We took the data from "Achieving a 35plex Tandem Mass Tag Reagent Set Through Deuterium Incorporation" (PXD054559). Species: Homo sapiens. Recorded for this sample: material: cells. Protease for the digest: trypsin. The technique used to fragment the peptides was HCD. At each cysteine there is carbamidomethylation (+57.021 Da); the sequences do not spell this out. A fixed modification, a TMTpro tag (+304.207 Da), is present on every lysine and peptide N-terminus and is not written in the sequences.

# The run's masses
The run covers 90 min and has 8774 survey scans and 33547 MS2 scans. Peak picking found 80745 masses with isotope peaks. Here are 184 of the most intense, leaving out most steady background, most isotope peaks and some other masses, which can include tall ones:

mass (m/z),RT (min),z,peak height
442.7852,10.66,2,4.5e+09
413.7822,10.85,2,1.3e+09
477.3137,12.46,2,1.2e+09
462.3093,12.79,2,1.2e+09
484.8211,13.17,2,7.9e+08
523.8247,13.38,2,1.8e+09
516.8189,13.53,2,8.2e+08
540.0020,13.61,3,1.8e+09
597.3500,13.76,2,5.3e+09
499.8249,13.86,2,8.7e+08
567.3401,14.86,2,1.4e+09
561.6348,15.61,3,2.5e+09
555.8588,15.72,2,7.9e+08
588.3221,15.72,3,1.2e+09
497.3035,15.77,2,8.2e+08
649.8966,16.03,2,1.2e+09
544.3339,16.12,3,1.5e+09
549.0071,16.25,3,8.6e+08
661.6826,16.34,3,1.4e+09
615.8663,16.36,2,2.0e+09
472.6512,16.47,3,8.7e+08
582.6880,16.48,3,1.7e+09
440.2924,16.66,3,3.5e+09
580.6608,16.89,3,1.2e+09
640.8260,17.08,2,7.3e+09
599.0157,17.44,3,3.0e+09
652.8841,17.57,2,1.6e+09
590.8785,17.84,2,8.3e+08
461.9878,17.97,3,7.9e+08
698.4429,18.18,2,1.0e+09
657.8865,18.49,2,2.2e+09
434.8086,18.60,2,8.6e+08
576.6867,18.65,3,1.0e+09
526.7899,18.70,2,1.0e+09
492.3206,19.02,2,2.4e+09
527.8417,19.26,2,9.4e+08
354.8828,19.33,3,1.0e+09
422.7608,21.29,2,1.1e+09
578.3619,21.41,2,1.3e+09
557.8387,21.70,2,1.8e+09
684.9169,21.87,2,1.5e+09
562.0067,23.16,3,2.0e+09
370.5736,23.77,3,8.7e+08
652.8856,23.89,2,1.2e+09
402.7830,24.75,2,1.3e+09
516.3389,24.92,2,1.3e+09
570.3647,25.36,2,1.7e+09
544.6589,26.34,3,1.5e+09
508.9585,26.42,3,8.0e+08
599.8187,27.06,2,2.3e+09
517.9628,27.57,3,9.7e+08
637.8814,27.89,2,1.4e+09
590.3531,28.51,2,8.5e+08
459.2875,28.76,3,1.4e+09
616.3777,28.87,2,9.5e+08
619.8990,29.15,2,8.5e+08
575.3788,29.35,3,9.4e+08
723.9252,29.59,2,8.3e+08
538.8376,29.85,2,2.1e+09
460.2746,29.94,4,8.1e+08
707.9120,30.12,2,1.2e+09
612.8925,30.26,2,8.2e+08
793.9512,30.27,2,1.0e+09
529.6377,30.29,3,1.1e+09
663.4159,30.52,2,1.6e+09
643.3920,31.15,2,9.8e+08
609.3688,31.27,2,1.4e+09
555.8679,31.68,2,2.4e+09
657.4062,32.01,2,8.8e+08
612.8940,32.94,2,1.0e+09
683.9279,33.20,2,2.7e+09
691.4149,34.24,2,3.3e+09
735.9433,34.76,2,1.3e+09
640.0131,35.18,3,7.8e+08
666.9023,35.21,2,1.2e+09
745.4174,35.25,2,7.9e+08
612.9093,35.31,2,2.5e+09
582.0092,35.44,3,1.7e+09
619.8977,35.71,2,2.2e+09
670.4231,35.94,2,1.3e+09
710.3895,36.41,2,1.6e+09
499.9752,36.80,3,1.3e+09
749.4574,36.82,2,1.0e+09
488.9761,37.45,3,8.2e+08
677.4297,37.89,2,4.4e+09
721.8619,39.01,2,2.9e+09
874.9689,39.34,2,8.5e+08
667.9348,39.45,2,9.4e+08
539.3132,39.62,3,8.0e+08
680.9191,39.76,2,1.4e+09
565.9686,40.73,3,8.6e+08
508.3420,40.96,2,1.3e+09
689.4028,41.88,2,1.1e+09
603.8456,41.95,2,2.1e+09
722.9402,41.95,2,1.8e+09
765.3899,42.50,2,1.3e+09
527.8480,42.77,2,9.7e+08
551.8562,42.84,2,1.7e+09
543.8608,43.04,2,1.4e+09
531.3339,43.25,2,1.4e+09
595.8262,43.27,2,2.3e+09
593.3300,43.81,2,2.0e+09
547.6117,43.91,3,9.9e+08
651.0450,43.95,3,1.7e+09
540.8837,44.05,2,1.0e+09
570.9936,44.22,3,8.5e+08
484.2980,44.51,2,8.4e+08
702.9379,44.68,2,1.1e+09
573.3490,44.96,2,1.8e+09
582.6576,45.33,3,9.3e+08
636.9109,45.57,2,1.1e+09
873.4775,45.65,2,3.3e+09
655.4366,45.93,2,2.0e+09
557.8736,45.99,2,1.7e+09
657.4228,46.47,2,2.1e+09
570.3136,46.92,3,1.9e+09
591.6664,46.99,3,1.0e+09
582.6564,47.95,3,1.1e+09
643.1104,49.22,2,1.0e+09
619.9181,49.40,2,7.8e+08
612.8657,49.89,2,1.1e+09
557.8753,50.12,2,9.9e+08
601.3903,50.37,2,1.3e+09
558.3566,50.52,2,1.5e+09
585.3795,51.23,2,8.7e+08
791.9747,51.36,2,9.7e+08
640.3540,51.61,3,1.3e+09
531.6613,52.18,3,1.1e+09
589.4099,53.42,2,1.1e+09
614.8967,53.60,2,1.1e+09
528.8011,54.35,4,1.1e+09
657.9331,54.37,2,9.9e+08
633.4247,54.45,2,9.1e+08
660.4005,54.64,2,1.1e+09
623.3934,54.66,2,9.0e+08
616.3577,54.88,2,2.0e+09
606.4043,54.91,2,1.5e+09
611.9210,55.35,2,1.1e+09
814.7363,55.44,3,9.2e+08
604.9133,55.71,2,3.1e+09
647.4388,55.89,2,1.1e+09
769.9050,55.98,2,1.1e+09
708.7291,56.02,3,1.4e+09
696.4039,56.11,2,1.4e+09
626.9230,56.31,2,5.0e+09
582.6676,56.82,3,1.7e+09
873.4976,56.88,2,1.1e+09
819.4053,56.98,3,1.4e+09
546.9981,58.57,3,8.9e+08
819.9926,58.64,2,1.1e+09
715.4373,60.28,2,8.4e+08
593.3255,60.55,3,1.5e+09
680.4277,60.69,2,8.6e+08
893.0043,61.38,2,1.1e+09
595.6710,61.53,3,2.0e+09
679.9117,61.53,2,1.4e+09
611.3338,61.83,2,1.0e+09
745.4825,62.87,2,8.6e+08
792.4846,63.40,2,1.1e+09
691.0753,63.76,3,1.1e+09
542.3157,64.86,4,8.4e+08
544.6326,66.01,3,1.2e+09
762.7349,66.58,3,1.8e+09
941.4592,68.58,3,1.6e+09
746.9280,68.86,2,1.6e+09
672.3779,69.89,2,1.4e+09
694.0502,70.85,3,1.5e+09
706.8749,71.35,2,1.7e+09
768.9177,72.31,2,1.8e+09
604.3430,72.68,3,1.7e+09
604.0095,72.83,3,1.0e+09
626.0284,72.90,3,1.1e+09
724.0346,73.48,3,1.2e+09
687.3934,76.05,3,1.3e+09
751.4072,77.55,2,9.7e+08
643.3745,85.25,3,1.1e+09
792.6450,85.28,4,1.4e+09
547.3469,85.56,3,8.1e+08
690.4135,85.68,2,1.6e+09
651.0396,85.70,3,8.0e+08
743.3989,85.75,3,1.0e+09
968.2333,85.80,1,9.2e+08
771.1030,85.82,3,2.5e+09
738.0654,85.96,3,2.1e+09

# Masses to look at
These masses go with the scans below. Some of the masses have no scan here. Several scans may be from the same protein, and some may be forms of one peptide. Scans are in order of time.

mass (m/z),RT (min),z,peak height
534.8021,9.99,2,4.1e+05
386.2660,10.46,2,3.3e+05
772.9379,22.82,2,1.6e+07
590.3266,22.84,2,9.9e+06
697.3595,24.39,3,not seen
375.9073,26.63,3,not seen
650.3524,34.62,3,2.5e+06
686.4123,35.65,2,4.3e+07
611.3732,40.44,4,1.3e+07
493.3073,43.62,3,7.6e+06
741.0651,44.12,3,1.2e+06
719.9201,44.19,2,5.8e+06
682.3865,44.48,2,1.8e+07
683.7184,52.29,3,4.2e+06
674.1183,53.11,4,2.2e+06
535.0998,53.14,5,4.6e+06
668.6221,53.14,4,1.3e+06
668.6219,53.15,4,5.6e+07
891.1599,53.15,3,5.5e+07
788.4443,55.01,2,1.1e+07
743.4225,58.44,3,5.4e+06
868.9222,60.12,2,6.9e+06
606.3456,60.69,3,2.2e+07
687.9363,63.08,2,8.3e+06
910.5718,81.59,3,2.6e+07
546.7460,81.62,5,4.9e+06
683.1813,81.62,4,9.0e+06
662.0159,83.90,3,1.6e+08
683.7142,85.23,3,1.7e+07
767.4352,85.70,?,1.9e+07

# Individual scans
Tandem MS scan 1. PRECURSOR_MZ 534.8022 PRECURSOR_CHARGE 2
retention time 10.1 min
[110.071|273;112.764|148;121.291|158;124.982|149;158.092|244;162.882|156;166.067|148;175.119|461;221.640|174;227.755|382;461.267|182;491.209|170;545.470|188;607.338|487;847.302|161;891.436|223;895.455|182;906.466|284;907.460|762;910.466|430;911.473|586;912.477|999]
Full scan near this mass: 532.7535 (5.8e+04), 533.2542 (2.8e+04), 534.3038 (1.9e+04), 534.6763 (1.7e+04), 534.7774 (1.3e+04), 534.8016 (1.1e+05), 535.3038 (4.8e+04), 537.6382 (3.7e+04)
Interpreted peaks: no assignments
Candidates, best first: unknown

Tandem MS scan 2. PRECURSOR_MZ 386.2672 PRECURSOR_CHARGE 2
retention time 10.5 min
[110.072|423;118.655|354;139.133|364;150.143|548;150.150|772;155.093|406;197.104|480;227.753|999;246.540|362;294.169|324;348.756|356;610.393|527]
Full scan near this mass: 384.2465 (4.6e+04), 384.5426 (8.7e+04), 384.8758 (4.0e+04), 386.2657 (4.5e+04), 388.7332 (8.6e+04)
Interpreted peaks: no assignments
Candidates, best first: no confident match

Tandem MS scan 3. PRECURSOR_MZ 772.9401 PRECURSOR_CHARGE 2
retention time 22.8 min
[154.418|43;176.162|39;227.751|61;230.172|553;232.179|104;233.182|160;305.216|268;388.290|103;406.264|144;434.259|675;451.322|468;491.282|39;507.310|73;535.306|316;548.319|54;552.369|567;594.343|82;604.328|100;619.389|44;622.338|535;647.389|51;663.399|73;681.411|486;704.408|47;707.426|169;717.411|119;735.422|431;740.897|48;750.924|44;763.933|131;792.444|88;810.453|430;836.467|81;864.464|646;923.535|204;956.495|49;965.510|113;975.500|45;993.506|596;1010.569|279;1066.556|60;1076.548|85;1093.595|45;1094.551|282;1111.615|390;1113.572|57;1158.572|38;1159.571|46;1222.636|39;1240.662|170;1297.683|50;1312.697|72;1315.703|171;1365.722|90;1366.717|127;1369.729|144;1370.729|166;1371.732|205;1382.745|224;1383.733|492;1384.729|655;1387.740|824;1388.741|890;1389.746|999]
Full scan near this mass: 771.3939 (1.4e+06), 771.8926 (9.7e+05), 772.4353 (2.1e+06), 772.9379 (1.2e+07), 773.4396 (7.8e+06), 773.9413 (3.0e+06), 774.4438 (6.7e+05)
Interpreted peaks: 305.216 (tag ion), 406.264 (a1), 434.259 (b1), 451.322 (y1), 507.310 (a2), 535.306 (b2), 552.369 (y2), 594.343 (a3), 604.328 (b3-18), 622.338 (b3), 663.399 (y3-18), 681.411 (y3), 707.426 (a4), 717.411 (b4-18), 735.422 (b4), 763.933 (precursor-18^2), 792.444 (y4-18), 810.453 (y4), 836.467 (a5), 864.464 (b5), 923.535 (y5), 965.510 (a6), 975.500 (b6-18), 993.506 (b6), 1010.569 (y6), 1066.556 (a7), 1076.548 (b7-18), 1094.551 (b7), 1111.615 (y7)
Candidates, best first:
#1 ETSLEETK | very strong

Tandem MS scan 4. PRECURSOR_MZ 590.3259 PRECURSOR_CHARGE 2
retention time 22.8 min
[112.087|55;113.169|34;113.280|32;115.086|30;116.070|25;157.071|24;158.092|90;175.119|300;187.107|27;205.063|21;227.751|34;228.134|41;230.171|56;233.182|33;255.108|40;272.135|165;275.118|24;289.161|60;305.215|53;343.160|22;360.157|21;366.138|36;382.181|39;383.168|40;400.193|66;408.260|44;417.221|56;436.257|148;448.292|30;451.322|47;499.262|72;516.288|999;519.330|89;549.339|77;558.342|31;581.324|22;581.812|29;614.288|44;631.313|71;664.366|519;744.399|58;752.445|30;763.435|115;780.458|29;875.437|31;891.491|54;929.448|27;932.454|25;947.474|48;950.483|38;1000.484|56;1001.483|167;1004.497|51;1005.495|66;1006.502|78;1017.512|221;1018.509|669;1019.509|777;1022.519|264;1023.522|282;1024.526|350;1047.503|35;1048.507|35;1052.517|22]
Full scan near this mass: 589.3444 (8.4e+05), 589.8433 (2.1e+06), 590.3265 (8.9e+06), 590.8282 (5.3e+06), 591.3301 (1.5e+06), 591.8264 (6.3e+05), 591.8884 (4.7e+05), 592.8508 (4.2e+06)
Interpreted peaks: 112.087 (imm R-17), 158.092 (y1-17), 175.119 (y1), 228.134 (int(VQ)), 272.135 (y2-17), 289.161 (y2), 305.215 (tag ion), 343.160 (int(DVQ)), 400.193 (y3-17), 408.260 (a1), 417.221 (y3), 436.257 (b1), 499.262 (y4-17), 516.288 (y4), 549.339 (b2), 581.324 (precursor-18^2), 581.812 (precursor-17^2), 614.288 (y5-17), 631.313 (y5), 664.366 (b3), 744.399 (y6), 763.435 (b4), 891.491 (b5)
Candidates, best first:
#1 MIDVQNR | very strong

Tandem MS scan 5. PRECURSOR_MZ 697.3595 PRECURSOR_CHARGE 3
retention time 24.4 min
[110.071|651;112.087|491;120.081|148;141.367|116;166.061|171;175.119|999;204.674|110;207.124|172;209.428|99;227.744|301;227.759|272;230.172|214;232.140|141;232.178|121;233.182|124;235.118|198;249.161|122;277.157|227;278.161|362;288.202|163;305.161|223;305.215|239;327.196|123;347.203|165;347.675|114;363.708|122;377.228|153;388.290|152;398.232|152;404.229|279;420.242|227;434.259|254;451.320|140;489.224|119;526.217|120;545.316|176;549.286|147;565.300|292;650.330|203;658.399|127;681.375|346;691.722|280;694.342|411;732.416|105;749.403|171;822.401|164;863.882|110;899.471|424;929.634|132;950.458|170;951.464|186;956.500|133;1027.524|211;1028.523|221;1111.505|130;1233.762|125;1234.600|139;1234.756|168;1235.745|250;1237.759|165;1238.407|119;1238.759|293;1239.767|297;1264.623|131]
Interpreted peaks: 110.071 (imm H), 112.087 (imm R-17), 175.119 (y1), 305.215 (tag ion), 347.203 (y3), 434.259 (b1), 565.300 (b2), 694.342 (b3), 822.401 (b4), 899.471 (y8), 950.458 (b5), 951.464 (b5 13C), 1027.524 (y9), 1028.523 (y9 13C)
Candidates, best first:
#1 EMEQQLQSSHQLTAR | very strong

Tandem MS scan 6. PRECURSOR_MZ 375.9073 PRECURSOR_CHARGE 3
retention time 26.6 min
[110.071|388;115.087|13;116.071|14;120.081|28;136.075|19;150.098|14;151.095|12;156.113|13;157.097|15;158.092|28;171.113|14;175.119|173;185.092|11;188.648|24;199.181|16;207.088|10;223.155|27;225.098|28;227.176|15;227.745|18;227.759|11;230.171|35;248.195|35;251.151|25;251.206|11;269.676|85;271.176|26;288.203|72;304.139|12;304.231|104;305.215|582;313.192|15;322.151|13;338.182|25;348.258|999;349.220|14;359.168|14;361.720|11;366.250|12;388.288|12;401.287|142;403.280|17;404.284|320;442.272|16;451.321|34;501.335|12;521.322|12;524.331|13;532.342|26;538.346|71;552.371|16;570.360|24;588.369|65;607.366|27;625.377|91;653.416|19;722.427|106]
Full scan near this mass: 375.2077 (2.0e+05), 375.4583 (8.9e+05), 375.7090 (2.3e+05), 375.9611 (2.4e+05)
Interpreted peaks: 110.071 (imm H), 157.097 (int(PS-28)), 158.092 (y1-17), 175.119 (y1), 185.092 (int(PS)), 199.181 (int(LL-28)), 207.088 (int(SH-18)), 223.155 (int(HL-28)), 225.098 (int(SH)), 227.176 (int(LL)), 251.151 (int(HL)), 269.676 (y4^2), 271.176 (y2-17), 288.203 (y2), 304.139 (int(PSH-18)), 305.215 (tag ion), 313.192 (y5^2), 322.151 (int(PSH)), 338.182 (int(SHL)), 361.720 (y6^2), 401.287 (y3), 404.284 (b1), 501.335 (b2), 521.322 (y4-17), 538.346 (y4), 570.360 (b3-18), 588.369 (b3), 607.366 (y5-18), 625.377 (y5), 722.427 (y6)
Candidates, best first:
#1 VPSHLLR | very strong

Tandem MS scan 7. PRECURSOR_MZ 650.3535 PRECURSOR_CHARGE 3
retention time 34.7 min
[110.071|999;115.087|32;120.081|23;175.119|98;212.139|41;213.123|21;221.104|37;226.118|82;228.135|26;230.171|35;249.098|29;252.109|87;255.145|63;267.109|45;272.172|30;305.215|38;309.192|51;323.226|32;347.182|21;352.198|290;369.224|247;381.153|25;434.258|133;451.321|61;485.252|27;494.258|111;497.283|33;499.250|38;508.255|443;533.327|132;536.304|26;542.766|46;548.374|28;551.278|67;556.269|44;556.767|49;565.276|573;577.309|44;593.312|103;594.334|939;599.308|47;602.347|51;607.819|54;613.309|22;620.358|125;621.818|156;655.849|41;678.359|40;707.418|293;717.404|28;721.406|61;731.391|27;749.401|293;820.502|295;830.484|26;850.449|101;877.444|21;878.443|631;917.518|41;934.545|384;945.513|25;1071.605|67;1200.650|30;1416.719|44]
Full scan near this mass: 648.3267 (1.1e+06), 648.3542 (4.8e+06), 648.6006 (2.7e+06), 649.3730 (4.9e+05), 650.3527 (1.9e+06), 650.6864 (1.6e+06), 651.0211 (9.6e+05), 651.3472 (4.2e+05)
Interpreted peaks: 110.071 (imm H), 175.119 (y1), 226.118 (int(PQ)), 228.135 (int(NL)), 249.098 (int(EH-18)), 252.109 (int(HN)), 255.145 (y2-17), 267.109 (int(EH)), 272.172 (y2), 305.215 (tag ion), 352.198 (y3-17), 369.224 (y3), 381.153 (int(EHN)), 434.258 (b1), 497.283 (y4), 499.250 (b6-18^2), 508.255 (b6^2), 533.327 (b2), 536.304 (y9^2), 556.269 (b7-18^2), 556.767 (b7-17^2), 565.276 (b7^2), 577.309 (y5-17), 594.334 (y5), 602.347 (b3-18), 613.309 (b8-17^2), 620.358 (b3), 621.818 (b8^2), 678.359 (b9^2), 707.418 (y6), 721.406 (a4), 731.391 (b4-18), 749.401 (b4), 820.502 (y7), 850.449 (a5), 878.443 (b5), 917.518 (y8-17), 934.545 (y8), 1071.605 (y9), 1200.650 (y10), 1416.719 (y12)
Candidates, best first:
#1 EVSEEHNLLPQPPR | very strong

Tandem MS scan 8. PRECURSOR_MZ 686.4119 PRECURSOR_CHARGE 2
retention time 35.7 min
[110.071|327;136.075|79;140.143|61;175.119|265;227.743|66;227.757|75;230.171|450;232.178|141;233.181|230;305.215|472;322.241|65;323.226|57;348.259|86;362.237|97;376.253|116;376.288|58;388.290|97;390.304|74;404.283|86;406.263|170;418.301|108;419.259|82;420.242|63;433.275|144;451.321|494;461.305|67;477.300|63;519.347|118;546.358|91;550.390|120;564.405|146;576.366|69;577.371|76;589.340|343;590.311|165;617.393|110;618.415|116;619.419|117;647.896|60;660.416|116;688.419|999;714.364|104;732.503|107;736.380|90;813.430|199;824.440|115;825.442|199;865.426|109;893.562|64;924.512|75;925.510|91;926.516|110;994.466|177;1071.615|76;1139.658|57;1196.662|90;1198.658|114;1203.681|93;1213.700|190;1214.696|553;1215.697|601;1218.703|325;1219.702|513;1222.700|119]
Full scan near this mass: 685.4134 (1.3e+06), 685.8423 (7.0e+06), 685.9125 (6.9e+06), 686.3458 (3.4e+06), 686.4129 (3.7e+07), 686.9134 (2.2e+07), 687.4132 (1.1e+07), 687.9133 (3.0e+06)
Interpreted peaks: no assignments
Candidates, best first: not identified

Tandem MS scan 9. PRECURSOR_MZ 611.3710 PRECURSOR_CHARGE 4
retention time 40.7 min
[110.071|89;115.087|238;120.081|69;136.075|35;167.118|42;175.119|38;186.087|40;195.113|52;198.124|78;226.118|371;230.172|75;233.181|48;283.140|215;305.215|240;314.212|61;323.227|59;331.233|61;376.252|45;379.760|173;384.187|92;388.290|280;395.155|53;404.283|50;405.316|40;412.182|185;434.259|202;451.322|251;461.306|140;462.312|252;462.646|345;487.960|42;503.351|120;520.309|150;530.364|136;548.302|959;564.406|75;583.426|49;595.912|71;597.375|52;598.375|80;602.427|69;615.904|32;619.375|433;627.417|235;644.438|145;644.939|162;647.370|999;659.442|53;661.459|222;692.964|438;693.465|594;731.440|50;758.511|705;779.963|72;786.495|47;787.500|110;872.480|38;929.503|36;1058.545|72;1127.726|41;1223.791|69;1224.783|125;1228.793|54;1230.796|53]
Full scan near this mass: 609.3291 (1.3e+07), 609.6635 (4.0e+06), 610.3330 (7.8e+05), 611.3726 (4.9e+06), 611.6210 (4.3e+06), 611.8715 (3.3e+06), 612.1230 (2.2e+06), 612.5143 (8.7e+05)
Interpreted peaks: 167.118 (int(PP-28)), 186.087 (int(QG)), 195.113 (int(PP)), 198.124 (int(PQ-28)), 226.118 (int(PQ)), 283.140 (int(PQG)), 305.215 (tag ion), 331.233 (y3^2), 379.760 (y4^2), 412.182 (int(PQGE)), 434.259 (b1), 451.322 (y1), 462.312 (y7^3), 462.646 (y7^3 13C), 520.309 (a2), 530.364 (int(PK)), 548.302 (b2), 564.406 (y2), 595.912 (y5^2), 619.375 (a3), 627.417 (int(PPK)), 644.438 (y6^2), 644.939 (y6^2 13C), 647.370 (b3), 661.459 (y3), 692.964 (y7^2), 693.465 (y7^2 13C), 758.511 (y4), 872.480 (b5), 929.503 (b6), 1058.545 (b7)
Candidates, best first:
#1 ENVPQGEPPKPPLK | very strong

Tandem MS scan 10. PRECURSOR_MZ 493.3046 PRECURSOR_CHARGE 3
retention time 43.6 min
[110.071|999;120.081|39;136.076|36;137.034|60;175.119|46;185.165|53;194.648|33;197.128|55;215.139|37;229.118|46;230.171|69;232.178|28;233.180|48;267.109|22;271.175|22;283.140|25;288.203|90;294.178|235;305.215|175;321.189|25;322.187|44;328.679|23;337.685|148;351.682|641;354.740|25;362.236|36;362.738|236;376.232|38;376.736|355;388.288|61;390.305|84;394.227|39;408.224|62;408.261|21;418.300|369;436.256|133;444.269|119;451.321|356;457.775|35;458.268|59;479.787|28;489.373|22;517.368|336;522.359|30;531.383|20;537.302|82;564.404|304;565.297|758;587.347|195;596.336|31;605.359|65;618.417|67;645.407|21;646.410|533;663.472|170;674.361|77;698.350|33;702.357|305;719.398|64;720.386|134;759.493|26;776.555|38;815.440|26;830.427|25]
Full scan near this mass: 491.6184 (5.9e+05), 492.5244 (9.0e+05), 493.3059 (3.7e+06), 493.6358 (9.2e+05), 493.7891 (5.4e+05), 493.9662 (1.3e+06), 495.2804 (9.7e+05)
Interpreted peaks: 110.071 (imm H), 267.109 (int(EH)), 305.215 (tag ion), 351.682 (b3^2), 408.224 (b4^2), 408.261 (a1), 436.256 (b1), 451.321 (y1), 537.302 (a2), 564.404 (y2), 565.297 (b2), 663.472 (y3), 674.361 (a3), 702.357 (b3), 776.555 (y4), 815.440 (b4)
Candidates, best first:
#1 MEHLVLK | strong

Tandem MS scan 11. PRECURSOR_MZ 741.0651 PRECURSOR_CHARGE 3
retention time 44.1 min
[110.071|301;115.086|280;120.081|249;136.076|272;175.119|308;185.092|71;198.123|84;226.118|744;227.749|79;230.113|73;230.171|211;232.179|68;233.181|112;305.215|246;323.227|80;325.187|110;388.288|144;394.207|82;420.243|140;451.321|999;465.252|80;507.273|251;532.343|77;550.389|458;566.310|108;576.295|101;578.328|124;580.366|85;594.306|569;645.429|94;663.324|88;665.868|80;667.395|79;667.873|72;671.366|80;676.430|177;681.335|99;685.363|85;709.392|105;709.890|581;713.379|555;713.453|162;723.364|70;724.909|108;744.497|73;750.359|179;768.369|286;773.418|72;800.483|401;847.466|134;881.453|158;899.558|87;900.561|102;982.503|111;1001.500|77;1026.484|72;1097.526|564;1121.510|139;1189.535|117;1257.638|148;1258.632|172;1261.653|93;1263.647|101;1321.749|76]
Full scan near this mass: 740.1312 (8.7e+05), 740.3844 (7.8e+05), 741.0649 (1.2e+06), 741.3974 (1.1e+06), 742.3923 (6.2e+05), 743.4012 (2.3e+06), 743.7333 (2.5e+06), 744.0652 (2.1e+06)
Interpreted peaks: 136.076 (imm Y), 198.123 (int(PQ-28)), 226.118 (int(PQ)), 305.215 (tag ion), 325.187 (int(PQV)), 420.243 (b1), 451.321 (y1), 507.273 (b2), 550.389 (y2), 566.310 (a3), 576.295 (b3-18), 594.306 (b3), 663.324 (b4-18), 681.335 (b4), 713.453 (y3), 750.359 (b5-18), 768.369 (b5), 800.483 (y4), 881.453 (b6), 899.558 (y5), 982.503 (b7), 1097.526 (b8)
Candidates, best first:
#1 DSSSSLTDPQVSYVK | very strong

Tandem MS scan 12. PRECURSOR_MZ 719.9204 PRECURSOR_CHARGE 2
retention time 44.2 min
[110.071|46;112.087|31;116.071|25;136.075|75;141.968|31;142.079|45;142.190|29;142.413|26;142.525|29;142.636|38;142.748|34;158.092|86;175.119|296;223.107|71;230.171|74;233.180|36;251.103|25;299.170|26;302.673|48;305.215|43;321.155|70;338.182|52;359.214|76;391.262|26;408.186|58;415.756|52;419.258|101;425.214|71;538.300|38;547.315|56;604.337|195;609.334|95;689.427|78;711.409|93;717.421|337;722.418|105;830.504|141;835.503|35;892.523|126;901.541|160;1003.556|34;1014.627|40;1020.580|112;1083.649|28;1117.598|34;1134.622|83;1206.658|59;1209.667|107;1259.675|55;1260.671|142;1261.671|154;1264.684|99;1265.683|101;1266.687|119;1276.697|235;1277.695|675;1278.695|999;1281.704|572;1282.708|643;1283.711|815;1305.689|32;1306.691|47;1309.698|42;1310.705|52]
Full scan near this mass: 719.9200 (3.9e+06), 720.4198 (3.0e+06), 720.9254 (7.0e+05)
Interpreted peaks: 112.087 (imm R-17), 136.075 (imm Y), 158.092 (y1-17), 175.119 (y1), 299.170 (int(QGI)), 305.215 (tag ion), 321.155 (y2-17), 338.182 (y2), 391.262 (a1), 408.186 (y3-17), 419.258 (b1), 425.214 (y3), 538.300 (y4), 547.315 (b2), 604.337 (b3), 609.334 (y5), 689.427 (a4), 711.409 (precursor-17^2), 717.421 (b4), 722.418 (y6), 830.504 (b5), 835.503 (y7), 892.523 (y8), 901.541 (b6), 1003.556 (y9-17), 1014.627 (b7), 1020.580 (y9), 1083.649 (b8-18)
Candidates, best first:
#1 NQGIIALSYR | very strong

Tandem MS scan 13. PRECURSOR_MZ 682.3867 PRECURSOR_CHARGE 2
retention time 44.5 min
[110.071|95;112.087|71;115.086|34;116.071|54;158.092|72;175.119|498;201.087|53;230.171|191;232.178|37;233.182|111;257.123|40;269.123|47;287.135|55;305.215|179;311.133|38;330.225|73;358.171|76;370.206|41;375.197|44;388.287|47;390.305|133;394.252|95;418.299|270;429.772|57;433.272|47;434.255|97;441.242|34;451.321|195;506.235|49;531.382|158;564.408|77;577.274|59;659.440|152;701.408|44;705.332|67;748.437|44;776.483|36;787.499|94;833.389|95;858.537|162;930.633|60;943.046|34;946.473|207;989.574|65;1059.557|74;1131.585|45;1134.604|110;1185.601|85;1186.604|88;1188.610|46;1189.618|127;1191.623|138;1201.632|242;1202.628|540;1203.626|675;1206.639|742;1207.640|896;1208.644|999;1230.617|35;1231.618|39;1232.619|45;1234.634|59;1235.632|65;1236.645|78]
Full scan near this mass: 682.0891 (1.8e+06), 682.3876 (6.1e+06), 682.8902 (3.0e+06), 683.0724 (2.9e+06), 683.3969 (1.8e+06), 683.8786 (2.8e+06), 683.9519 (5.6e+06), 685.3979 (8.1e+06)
Interpreted peaks: 112.087 (imm R-17), 158.092 (y1-17), 175.119 (y1), 287.135 (y2-17), 305.215 (tag ion), 358.171 (y3-17), 370.206 (int(LQQ)), 375.197 (y3), 390.305 (a1), 418.299 (b1), 441.242 (int(LQQA)), 506.235 (y4), 531.382 (b2), 577.274 (y5), 659.440 (b3), 705.332 (y6), 787.499 (b4), 833.389 (y7), 858.537 (b5), 946.473 (y8), 989.574 (b6)
Candidates, best first:
#1 LLQQAMAER | very strong

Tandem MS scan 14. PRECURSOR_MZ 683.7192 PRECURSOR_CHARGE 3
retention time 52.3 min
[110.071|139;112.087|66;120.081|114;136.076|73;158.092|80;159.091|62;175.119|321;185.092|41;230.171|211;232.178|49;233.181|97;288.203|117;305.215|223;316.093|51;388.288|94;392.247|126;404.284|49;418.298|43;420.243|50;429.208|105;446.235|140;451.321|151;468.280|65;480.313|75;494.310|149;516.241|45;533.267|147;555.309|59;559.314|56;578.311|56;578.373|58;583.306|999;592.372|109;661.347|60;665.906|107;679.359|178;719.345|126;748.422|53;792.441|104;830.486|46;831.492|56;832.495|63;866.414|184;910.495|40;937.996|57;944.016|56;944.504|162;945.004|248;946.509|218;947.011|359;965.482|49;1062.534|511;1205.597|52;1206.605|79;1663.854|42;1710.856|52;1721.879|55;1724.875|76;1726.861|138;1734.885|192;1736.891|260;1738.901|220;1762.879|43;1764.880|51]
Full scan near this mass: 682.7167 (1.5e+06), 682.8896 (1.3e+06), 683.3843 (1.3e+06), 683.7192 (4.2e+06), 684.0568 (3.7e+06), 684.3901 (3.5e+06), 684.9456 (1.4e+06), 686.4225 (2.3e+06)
Interpreted peaks: 112.087 (imm R-17), 120.081 (imm F), 136.076 (imm Y), 158.092 (y1-17), 159.091 (imm W), 175.119 (y1), 305.215 (tag ion), 392.247 (b1), 429.208 (y4-17), 446.235 (y4), 494.310 (b3^2), 516.241 (y5-17), 533.267 (y5), 555.309 (b2), 592.372 (b5^2), 665.906 (b6^2), 719.345 (y6), 866.414 (y7), 965.482 (y8), 1062.534 (y9)
Candidates, best first:
#1 SYKPVFWSPSSR | very strong

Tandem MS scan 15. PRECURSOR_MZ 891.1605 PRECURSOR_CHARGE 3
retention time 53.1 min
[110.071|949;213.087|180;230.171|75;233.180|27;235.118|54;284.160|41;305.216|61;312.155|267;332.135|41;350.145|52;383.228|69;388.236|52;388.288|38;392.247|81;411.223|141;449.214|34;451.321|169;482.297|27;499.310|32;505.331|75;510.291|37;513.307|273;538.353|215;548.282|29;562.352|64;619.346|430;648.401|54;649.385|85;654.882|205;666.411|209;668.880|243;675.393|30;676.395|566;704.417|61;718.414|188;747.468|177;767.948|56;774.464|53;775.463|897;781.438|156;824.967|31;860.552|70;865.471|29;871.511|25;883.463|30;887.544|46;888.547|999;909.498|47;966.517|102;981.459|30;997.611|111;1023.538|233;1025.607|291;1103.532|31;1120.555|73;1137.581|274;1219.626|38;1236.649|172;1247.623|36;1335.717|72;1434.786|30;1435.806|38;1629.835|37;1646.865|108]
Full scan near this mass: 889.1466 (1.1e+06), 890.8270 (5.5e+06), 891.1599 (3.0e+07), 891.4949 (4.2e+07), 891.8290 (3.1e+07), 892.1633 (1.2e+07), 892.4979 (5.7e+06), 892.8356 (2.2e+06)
Interpreted peaks: 110.071 (imm H), 213.087 (int(PD)), 235.118 (int(HP)), 305.216 (tag ion), 312.155 (int(PDV)), 350.145 (int(HPD)), 392.247 (b1), 411.223 (int(PDVV)), 449.214 (int(HPDV)), 451.321 (y1), 505.331 (b2), 510.291 (int(PDVVV)), 513.307 (b7^2), 538.353 (y2), 562.352 (b3), 619.346 (b9^2), 648.401 (y3-18), 649.385 (y3-17), 666.411 (y3), 668.880 (b10^2), 676.395 (b4), 718.414 (b11^2), 747.468 (a5), 767.948 (b12^2), 775.463 (b5), 781.438 (y4), 824.967 (b13^2), 860.552 (a6), 883.463 (y14-18^2), 888.547 (b6), 909.498 (y5), 966.517 (y6), 997.611 (a7), 1023.538 (y7), 1025.607 (b7), 1120.555 (y8-17), 1137.581 (y8), 1219.626 (y9-17), 1236.649 (y9), 1335.717 (y10), 1434.786 (y11), 1629.835 (y13-17), 1646.865 (y13)
Candidates, best first:
#1 SLGNVIHPDVVVNGGQDQSK | very strong

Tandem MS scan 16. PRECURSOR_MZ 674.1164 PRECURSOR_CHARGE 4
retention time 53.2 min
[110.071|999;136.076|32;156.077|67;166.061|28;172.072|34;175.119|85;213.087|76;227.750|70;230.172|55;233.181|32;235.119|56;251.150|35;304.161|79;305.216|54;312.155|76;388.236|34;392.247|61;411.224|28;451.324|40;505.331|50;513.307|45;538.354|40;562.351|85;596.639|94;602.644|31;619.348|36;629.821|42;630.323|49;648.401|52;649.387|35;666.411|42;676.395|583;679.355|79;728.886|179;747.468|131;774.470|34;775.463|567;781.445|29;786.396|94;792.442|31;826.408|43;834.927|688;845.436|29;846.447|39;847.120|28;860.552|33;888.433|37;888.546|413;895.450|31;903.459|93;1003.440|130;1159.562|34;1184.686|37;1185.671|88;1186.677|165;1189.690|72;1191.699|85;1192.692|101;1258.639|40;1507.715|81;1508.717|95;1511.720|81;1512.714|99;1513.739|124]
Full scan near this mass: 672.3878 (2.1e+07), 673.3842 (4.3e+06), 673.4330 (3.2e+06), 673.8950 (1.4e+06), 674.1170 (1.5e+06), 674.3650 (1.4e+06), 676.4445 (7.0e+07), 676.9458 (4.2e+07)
Compared with scan 15, this peptide measures about 21.98 Da heavier. Shared peaks include scan 15's b4, b5, b6, b7^2, b9^2, y1, y2 and y3. Shifted by that mass: scan 15's y8 to 1159.562, y9 to 1258.639.
Interpreted peaks: 110.071 (imm H), 172.072 (int(GN)), 213.087 (int(PD)), 235.119 (int(HP)), 251.150 (int(IH)), 305.216 (tag ion), 312.155 (int(PDV)), 392.247 (b1), 411.224 (int(PDVV)), 451.324 (y1), 505.331 (b2), 513.307 (b7^2), 538.354 (y2), 562.351 (b3), 602.644 (y14^3), 619.348 (b9^2), 629.821 (y9^2), 630.323 (y9^2 13C), 648.401 (y3-18), 649.387 (y3-17), 666.411 (y3), 676.395 (b4), 679.355 (y10^2), 728.886 (y11^2), 747.468 (a5), 775.463 (b5), 786.396 (y12^2), 826.408 (y13-17^2), 834.927 (y13^2), 860.552 (a6), 888.546 (b6), 903.459 (y14^2), 1159.562 (y8), 1258.639 (y9)
Candidates, best first:
#1 SLGNVIHPDVVVNGGQDQSK with a sodium ion in place of a proton (+21.982 Da) (unlocalised) | strong

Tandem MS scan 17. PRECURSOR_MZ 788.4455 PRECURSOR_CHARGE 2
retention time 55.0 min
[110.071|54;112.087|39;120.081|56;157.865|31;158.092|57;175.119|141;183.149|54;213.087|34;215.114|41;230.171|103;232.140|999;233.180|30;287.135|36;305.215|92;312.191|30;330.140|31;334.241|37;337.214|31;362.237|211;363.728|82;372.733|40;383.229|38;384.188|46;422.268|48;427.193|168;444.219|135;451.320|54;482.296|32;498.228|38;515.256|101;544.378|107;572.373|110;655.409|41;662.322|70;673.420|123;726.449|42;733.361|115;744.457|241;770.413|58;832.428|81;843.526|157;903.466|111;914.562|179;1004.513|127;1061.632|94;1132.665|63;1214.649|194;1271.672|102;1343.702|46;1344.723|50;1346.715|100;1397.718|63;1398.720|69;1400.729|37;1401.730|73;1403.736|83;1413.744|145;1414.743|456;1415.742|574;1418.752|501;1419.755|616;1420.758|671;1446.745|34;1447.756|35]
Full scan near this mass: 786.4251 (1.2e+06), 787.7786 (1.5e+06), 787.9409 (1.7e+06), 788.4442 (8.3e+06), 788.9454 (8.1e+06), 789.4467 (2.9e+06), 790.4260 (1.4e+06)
Interpreted peaks: 112.087 (imm R-17), 120.081 (imm F), 158.092 (y1-17), 175.119 (y1), 213.087 (int(PD)), 215.114 (y2-17), 232.140 (y2), 305.215 (tag ion), 312.191 (int(PIT)), 330.140 (y3-17), 334.241 (a1), 362.237 (b1), 383.229 (int(PITA)), 427.193 (y4-17), 444.219 (y4), 482.296 (int(PITAV)), 498.228 (y5-17), 515.256 (y5), 544.378 (a3), 572.373 (b3), 655.409 (b4-18), 662.322 (y6), 673.420 (b4), 726.449 (b5-18), 733.361 (y7), 744.457 (b5), 832.428 (y8), 843.526 (b6), 903.466 (y9), 914.562 (b7), 1004.513 (y10), 1061.632 (b8), 1132.665 (b9), 1214.649 (y12)
Candidates, best first:
#1 GPITAVAFAPDGR | very strong

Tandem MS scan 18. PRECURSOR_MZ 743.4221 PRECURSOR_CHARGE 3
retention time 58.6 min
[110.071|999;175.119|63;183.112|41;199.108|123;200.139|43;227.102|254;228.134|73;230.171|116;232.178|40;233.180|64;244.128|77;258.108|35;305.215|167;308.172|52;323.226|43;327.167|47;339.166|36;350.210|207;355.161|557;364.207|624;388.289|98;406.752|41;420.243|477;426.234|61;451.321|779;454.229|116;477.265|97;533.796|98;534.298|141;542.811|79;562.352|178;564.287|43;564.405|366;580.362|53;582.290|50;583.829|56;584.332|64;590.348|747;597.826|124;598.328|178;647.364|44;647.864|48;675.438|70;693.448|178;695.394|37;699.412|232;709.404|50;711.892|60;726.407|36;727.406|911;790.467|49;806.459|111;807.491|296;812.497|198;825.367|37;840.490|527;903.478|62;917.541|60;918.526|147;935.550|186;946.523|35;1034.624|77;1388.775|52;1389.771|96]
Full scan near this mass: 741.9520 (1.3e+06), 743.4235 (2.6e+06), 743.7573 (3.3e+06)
Interpreted peaks: 110.071 (imm H), 199.108 (int(PE-28)), 200.139 (int(QV-28)), 227.102 (int(PE)), 228.134 (int(QV)), 258.108 (int(EQ)), 305.215 (tag ion), 308.172 (int(GLH)), 355.161 (int(PEQ)), 364.207 (b4^2), 420.243 (b1), 451.321 (y1), 454.229 (int(PEQV)), 477.265 (b2), 533.796 (b7^2), 562.352 (a3), 564.405 (y2), 582.290 (int(PEQVQ)), 590.348 (b3), 597.826 (b8^2), 598.328 (b8^2 13C), 647.364 (b9^2), 647.864 (b9^2 13C), 675.438 (y3-18), 693.448 (y3), 699.412 (a4), 709.404 (b4-18), 727.406 (b4), 790.467 (y4-17), 807.491 (y4), 812.497 (a5), 840.490 (b5), 917.541 (y5-18), 918.526 (y5-17), 935.550 (y5), 1034.624 (y6), 1388.775 (y9)
Candidates, best first:
#1 N(deam)GLHLPEQVQNEIK | very strong

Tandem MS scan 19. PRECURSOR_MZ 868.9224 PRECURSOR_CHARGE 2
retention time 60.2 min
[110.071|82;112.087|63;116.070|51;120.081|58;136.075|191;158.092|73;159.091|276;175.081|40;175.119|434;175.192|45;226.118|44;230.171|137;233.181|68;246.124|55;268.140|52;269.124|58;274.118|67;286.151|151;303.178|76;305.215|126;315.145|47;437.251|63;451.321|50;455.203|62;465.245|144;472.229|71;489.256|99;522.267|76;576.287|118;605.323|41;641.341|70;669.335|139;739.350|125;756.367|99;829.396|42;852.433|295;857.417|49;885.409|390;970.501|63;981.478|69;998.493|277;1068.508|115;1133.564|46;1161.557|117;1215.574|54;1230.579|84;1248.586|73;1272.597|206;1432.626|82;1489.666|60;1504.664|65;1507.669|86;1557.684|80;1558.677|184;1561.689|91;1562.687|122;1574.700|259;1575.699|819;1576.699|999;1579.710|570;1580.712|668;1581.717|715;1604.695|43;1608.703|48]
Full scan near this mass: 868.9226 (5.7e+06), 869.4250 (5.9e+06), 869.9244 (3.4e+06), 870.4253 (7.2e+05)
Interpreted peaks: 112.087 (imm R-17), 120.081 (imm F), 136.075 (imm Y), 158.092 (y1-17), 159.091 (imm W), 175.119 (y1), 286.151 (y2-17), 303.178 (y2), 305.215 (tag ion), 437.251 (a1), 465.245 (b1), 472.229 (y3-17), 489.256 (y3), 522.267 (b2), 576.287 (y4), 641.341 (a3), 669.335 (b3), 739.350 (y5), 756.367 (b4), 852.433 (y6), 857.417 (a5), 885.409 (b5), 970.501 (a6), 981.478 (y7), 998.493 (b6), 1068.508 (y8), 1133.564 (a7), 1161.557 (b7), 1215.574 (y9), 1230.579 (b8-18), 1248.586 (b8), 1272.597 (y10)
Candidates, best first:
#1 CGFSELYSWQR | very strong

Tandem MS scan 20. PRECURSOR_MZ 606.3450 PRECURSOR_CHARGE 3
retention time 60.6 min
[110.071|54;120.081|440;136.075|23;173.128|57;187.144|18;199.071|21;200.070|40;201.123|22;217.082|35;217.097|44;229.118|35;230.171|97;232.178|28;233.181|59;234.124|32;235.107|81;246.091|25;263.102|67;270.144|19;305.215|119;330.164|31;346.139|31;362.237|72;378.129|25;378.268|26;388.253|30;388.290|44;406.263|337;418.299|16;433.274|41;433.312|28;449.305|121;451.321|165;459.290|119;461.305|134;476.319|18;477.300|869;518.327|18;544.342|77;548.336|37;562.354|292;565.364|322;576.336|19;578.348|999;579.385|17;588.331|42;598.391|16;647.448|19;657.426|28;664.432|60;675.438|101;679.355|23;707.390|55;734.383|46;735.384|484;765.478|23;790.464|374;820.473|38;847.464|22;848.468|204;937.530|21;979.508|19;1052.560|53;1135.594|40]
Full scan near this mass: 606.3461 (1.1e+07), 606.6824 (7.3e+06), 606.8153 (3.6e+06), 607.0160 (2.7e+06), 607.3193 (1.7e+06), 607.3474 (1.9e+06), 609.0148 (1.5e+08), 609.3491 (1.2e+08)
Interpreted peaks: 120.081 (imm F), 305.215 (tag ion), 330.164 (int(TID)), 362.237 (b1), 378.129 (int(DFD)), 433.312 (a2), 451.321 (y1), 461.305 (b2), 544.342 (b3-18), 548.336 (y2-17), 562.354 (b3), 565.364 (y2), 657.426 (b4-18), 664.432 (y3), 675.438 (b4), 765.478 (y4), 790.464 (b5), 937.530 (b6), 1052.560 (b7), 1135.594 (b8-18)
Candidates, best first:
#1 GVTIDFDTVNK | strong

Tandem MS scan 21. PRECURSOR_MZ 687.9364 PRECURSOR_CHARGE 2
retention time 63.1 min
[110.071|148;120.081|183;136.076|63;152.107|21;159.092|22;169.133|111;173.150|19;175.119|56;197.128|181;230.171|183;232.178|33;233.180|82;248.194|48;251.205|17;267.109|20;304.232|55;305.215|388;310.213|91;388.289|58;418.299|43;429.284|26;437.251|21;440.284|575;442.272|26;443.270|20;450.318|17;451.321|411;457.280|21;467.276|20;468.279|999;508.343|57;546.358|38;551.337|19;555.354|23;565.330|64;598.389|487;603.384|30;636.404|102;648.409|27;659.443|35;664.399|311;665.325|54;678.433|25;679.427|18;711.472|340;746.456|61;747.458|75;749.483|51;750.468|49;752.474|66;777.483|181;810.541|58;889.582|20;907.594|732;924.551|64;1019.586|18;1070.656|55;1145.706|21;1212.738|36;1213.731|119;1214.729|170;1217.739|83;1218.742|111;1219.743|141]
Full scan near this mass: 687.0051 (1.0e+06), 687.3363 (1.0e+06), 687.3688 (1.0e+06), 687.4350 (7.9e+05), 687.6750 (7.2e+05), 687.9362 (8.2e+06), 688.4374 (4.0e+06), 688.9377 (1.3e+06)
Interpreted peaks: 110.071 (imm H), 175.119 (y1), 305.215 (tag ion), 442.272 (b1), 468.279 (y3), 555.354 (b2), 565.330 (y4), 664.399 (y5)
Candidates, best first:
#1 HLRVPRHR | weak

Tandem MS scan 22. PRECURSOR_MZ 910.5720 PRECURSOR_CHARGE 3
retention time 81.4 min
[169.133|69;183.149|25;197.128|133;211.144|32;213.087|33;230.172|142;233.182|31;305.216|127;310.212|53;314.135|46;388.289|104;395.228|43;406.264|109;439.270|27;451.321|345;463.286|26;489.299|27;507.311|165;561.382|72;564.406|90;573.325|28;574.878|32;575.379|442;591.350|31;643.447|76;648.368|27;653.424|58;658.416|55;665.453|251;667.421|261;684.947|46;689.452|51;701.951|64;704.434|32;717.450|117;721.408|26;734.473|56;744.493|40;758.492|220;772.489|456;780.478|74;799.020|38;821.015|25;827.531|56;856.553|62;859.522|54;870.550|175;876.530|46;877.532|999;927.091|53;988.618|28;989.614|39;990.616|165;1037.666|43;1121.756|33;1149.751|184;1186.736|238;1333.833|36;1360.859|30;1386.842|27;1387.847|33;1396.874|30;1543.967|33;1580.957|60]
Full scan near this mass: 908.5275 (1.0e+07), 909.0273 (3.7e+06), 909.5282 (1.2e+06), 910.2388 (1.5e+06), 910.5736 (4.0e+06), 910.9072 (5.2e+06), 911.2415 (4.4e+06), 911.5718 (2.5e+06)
Interpreted peaks: 169.133 (int(PV-28)), 183.149 (int(PL-28)), 197.128 (int(PV)), 211.144 (int(PL)), 213.087 (int(PD)), 305.216 (tag ion), 310.212 (int(LPV)), 314.135 (int(PDT)), 395.228 (int(PSPL)), 406.264 (b1), 439.270 (y5^2), 451.321 (y1), 489.299 (b2-18), 507.311 (b2), 564.406 (y2), 575.379 (b5^2), 591.350 (int(PSPLPV)), 643.447 (int(PLK)), 658.416 (b7-18^2), 665.453 (y3), 667.421 (b7^2), 689.452 (a4), 717.450 (b4), 744.493 (int(TPLK)), 772.489 (b9^2), 780.478 (y4), 821.015 (b10^2), 827.531 (int(PLKPS)), 859.522 (y5-18), 870.550 (b11^2), 877.532 (y5), 927.091 (b12^2), 990.616 (y6), 1121.756 (a5), 1149.751 (b5), 1186.736 (y8), 1333.833 (b7), 1396.874 (y10), 1543.967 (b9), 1580.957 (y12)
Candidates, best first:
#1 TTPLKPSPLPVIPDTIK | very strong

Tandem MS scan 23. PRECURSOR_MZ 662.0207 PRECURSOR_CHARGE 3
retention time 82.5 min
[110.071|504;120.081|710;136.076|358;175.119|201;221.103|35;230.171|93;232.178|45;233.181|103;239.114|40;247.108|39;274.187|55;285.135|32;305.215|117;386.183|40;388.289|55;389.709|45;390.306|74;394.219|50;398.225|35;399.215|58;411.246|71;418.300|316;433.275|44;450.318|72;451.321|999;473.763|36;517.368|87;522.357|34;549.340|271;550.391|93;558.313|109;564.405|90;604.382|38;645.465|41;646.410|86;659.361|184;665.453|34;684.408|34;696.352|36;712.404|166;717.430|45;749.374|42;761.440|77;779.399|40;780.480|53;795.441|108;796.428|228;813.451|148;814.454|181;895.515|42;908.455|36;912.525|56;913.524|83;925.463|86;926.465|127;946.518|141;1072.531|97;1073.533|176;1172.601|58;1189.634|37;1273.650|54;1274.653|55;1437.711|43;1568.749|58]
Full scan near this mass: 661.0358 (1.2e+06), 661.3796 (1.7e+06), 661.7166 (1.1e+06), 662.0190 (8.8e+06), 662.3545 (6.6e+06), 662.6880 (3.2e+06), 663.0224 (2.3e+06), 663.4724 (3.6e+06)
Interpreted peaks: 110.071 (imm H), 120.081 (imm F), 136.076 (imm Y), 175.119 (y1), 221.103 (int(HT-18)), 239.114 (int(HT)), 274.187 (y2), 285.135 (int(FH)), 305.215 (tag ion), 386.183 (int(HTF)), 389.709 (y6-18^2), 390.306 (a1), 394.219 (y3-17), 411.246 (y3), 418.300 (b1), 549.340 (b2), 558.313 (y4), 659.361 (y5), 684.408 (a3), 712.404 (b3), 779.399 (y6-17), 795.441 (b4-18), 796.428 (y6), 813.451 (b4), 912.525 (b5), 925.463 (y7), 1072.531 (y8)
Candidates, best first:
#1 IMYTVFEHTFHVR | very strong

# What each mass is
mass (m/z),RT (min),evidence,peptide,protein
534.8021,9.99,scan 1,unknown,-
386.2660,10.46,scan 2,unknown,-
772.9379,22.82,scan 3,ETSLEETK,HUWE1
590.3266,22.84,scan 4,MIDVQNR,GFUS
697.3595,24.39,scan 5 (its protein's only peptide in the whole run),EMEQQLQSSHQLTAR,KIFC3 (rests on one peptide)
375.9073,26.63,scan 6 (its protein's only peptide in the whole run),VPSHLLR,ADARB1 (rests on one peptide)
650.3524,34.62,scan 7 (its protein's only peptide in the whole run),EVSEEHNLLPQPPR,POLD2 (rests on one peptide)
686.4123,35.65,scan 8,unknown,-
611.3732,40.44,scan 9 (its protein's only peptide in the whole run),ENVPQGEPPKPPLK,IFI27L2 (rests on one peptide)
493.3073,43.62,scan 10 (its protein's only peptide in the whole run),MEHLVLK,CCNA2 (rests on one peptide)
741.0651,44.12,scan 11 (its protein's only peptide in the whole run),DSSSSLTDPQVSYVK,FARP2 (rests on one peptide)
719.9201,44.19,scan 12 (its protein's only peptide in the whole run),NQGIIALSYR,NSMCE4A (rests on one peptide)
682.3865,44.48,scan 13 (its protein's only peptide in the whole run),LLQQAMAER,PHLDB3 (rests on one peptide)
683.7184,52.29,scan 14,SYKPVFWSPSSR,IARS2
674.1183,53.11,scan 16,SLGNVIHPDVVVNGGQDQSK with a sodium ion in place of a proton (+21.982 Da); the site is not settled,IARS2
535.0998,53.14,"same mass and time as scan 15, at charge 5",SLGNVIHPDVVVNGGQDQSK,IARS2
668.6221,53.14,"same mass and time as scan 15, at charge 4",SLGNVIHPDVVVNGGQDQSK,IARS2
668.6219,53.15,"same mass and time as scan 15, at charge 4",SLGNVIHPDVVVNGGQDQSK,IARS2
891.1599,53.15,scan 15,SLGNVIHPDVVVNGGQDQSK,IARS2
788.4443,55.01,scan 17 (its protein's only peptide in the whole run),GPITAVAFAPDGR,WDR7 (rests on one peptide)
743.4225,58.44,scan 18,N(deam)GLHLPEQVQNEIK,NLN
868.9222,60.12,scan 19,CGFSELYSWQR,IARS2
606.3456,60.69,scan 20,GVTIDFDTVNK,GARS1
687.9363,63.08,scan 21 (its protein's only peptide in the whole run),HLRVPRHR (uncertain),"VSTM2L, if the peptide is right (rests on one peptide)"
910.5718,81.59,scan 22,TTPLKPSPLPVIPDTIK,HUWE1
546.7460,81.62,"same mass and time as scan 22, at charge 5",TTPLKPSPLPVIPDTIK,HUWE1
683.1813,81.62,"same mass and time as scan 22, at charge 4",TTPLKPSPLPVIPDTIK,HUWE1
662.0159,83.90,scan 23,IMYTVFEHTFHVR,GARS1
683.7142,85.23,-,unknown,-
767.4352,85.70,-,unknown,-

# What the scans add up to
- Scans 3 and 22: 2 peptides of E3 ubiquitin-protein ligase HUWE1 (HUWE1, Q7Z6Z7). These scans cover residues 1734-1741 and 1927-1943 of its 4374 residues.
- Scans 14, 15, 16 and 19: 3 peptides of Isoleucine--tRNA ligase, mitochondrial (IARS2, Q9NSE4). These scans cover residues 91-101, 239-250 and 668-687 of its 1012 residues.
- Scans 20 and 23: 2 peptides of Glycine--tRNA ligase (GARS1, P41250). These scans cover residues 584-596 and 669-679 of its 739 residues.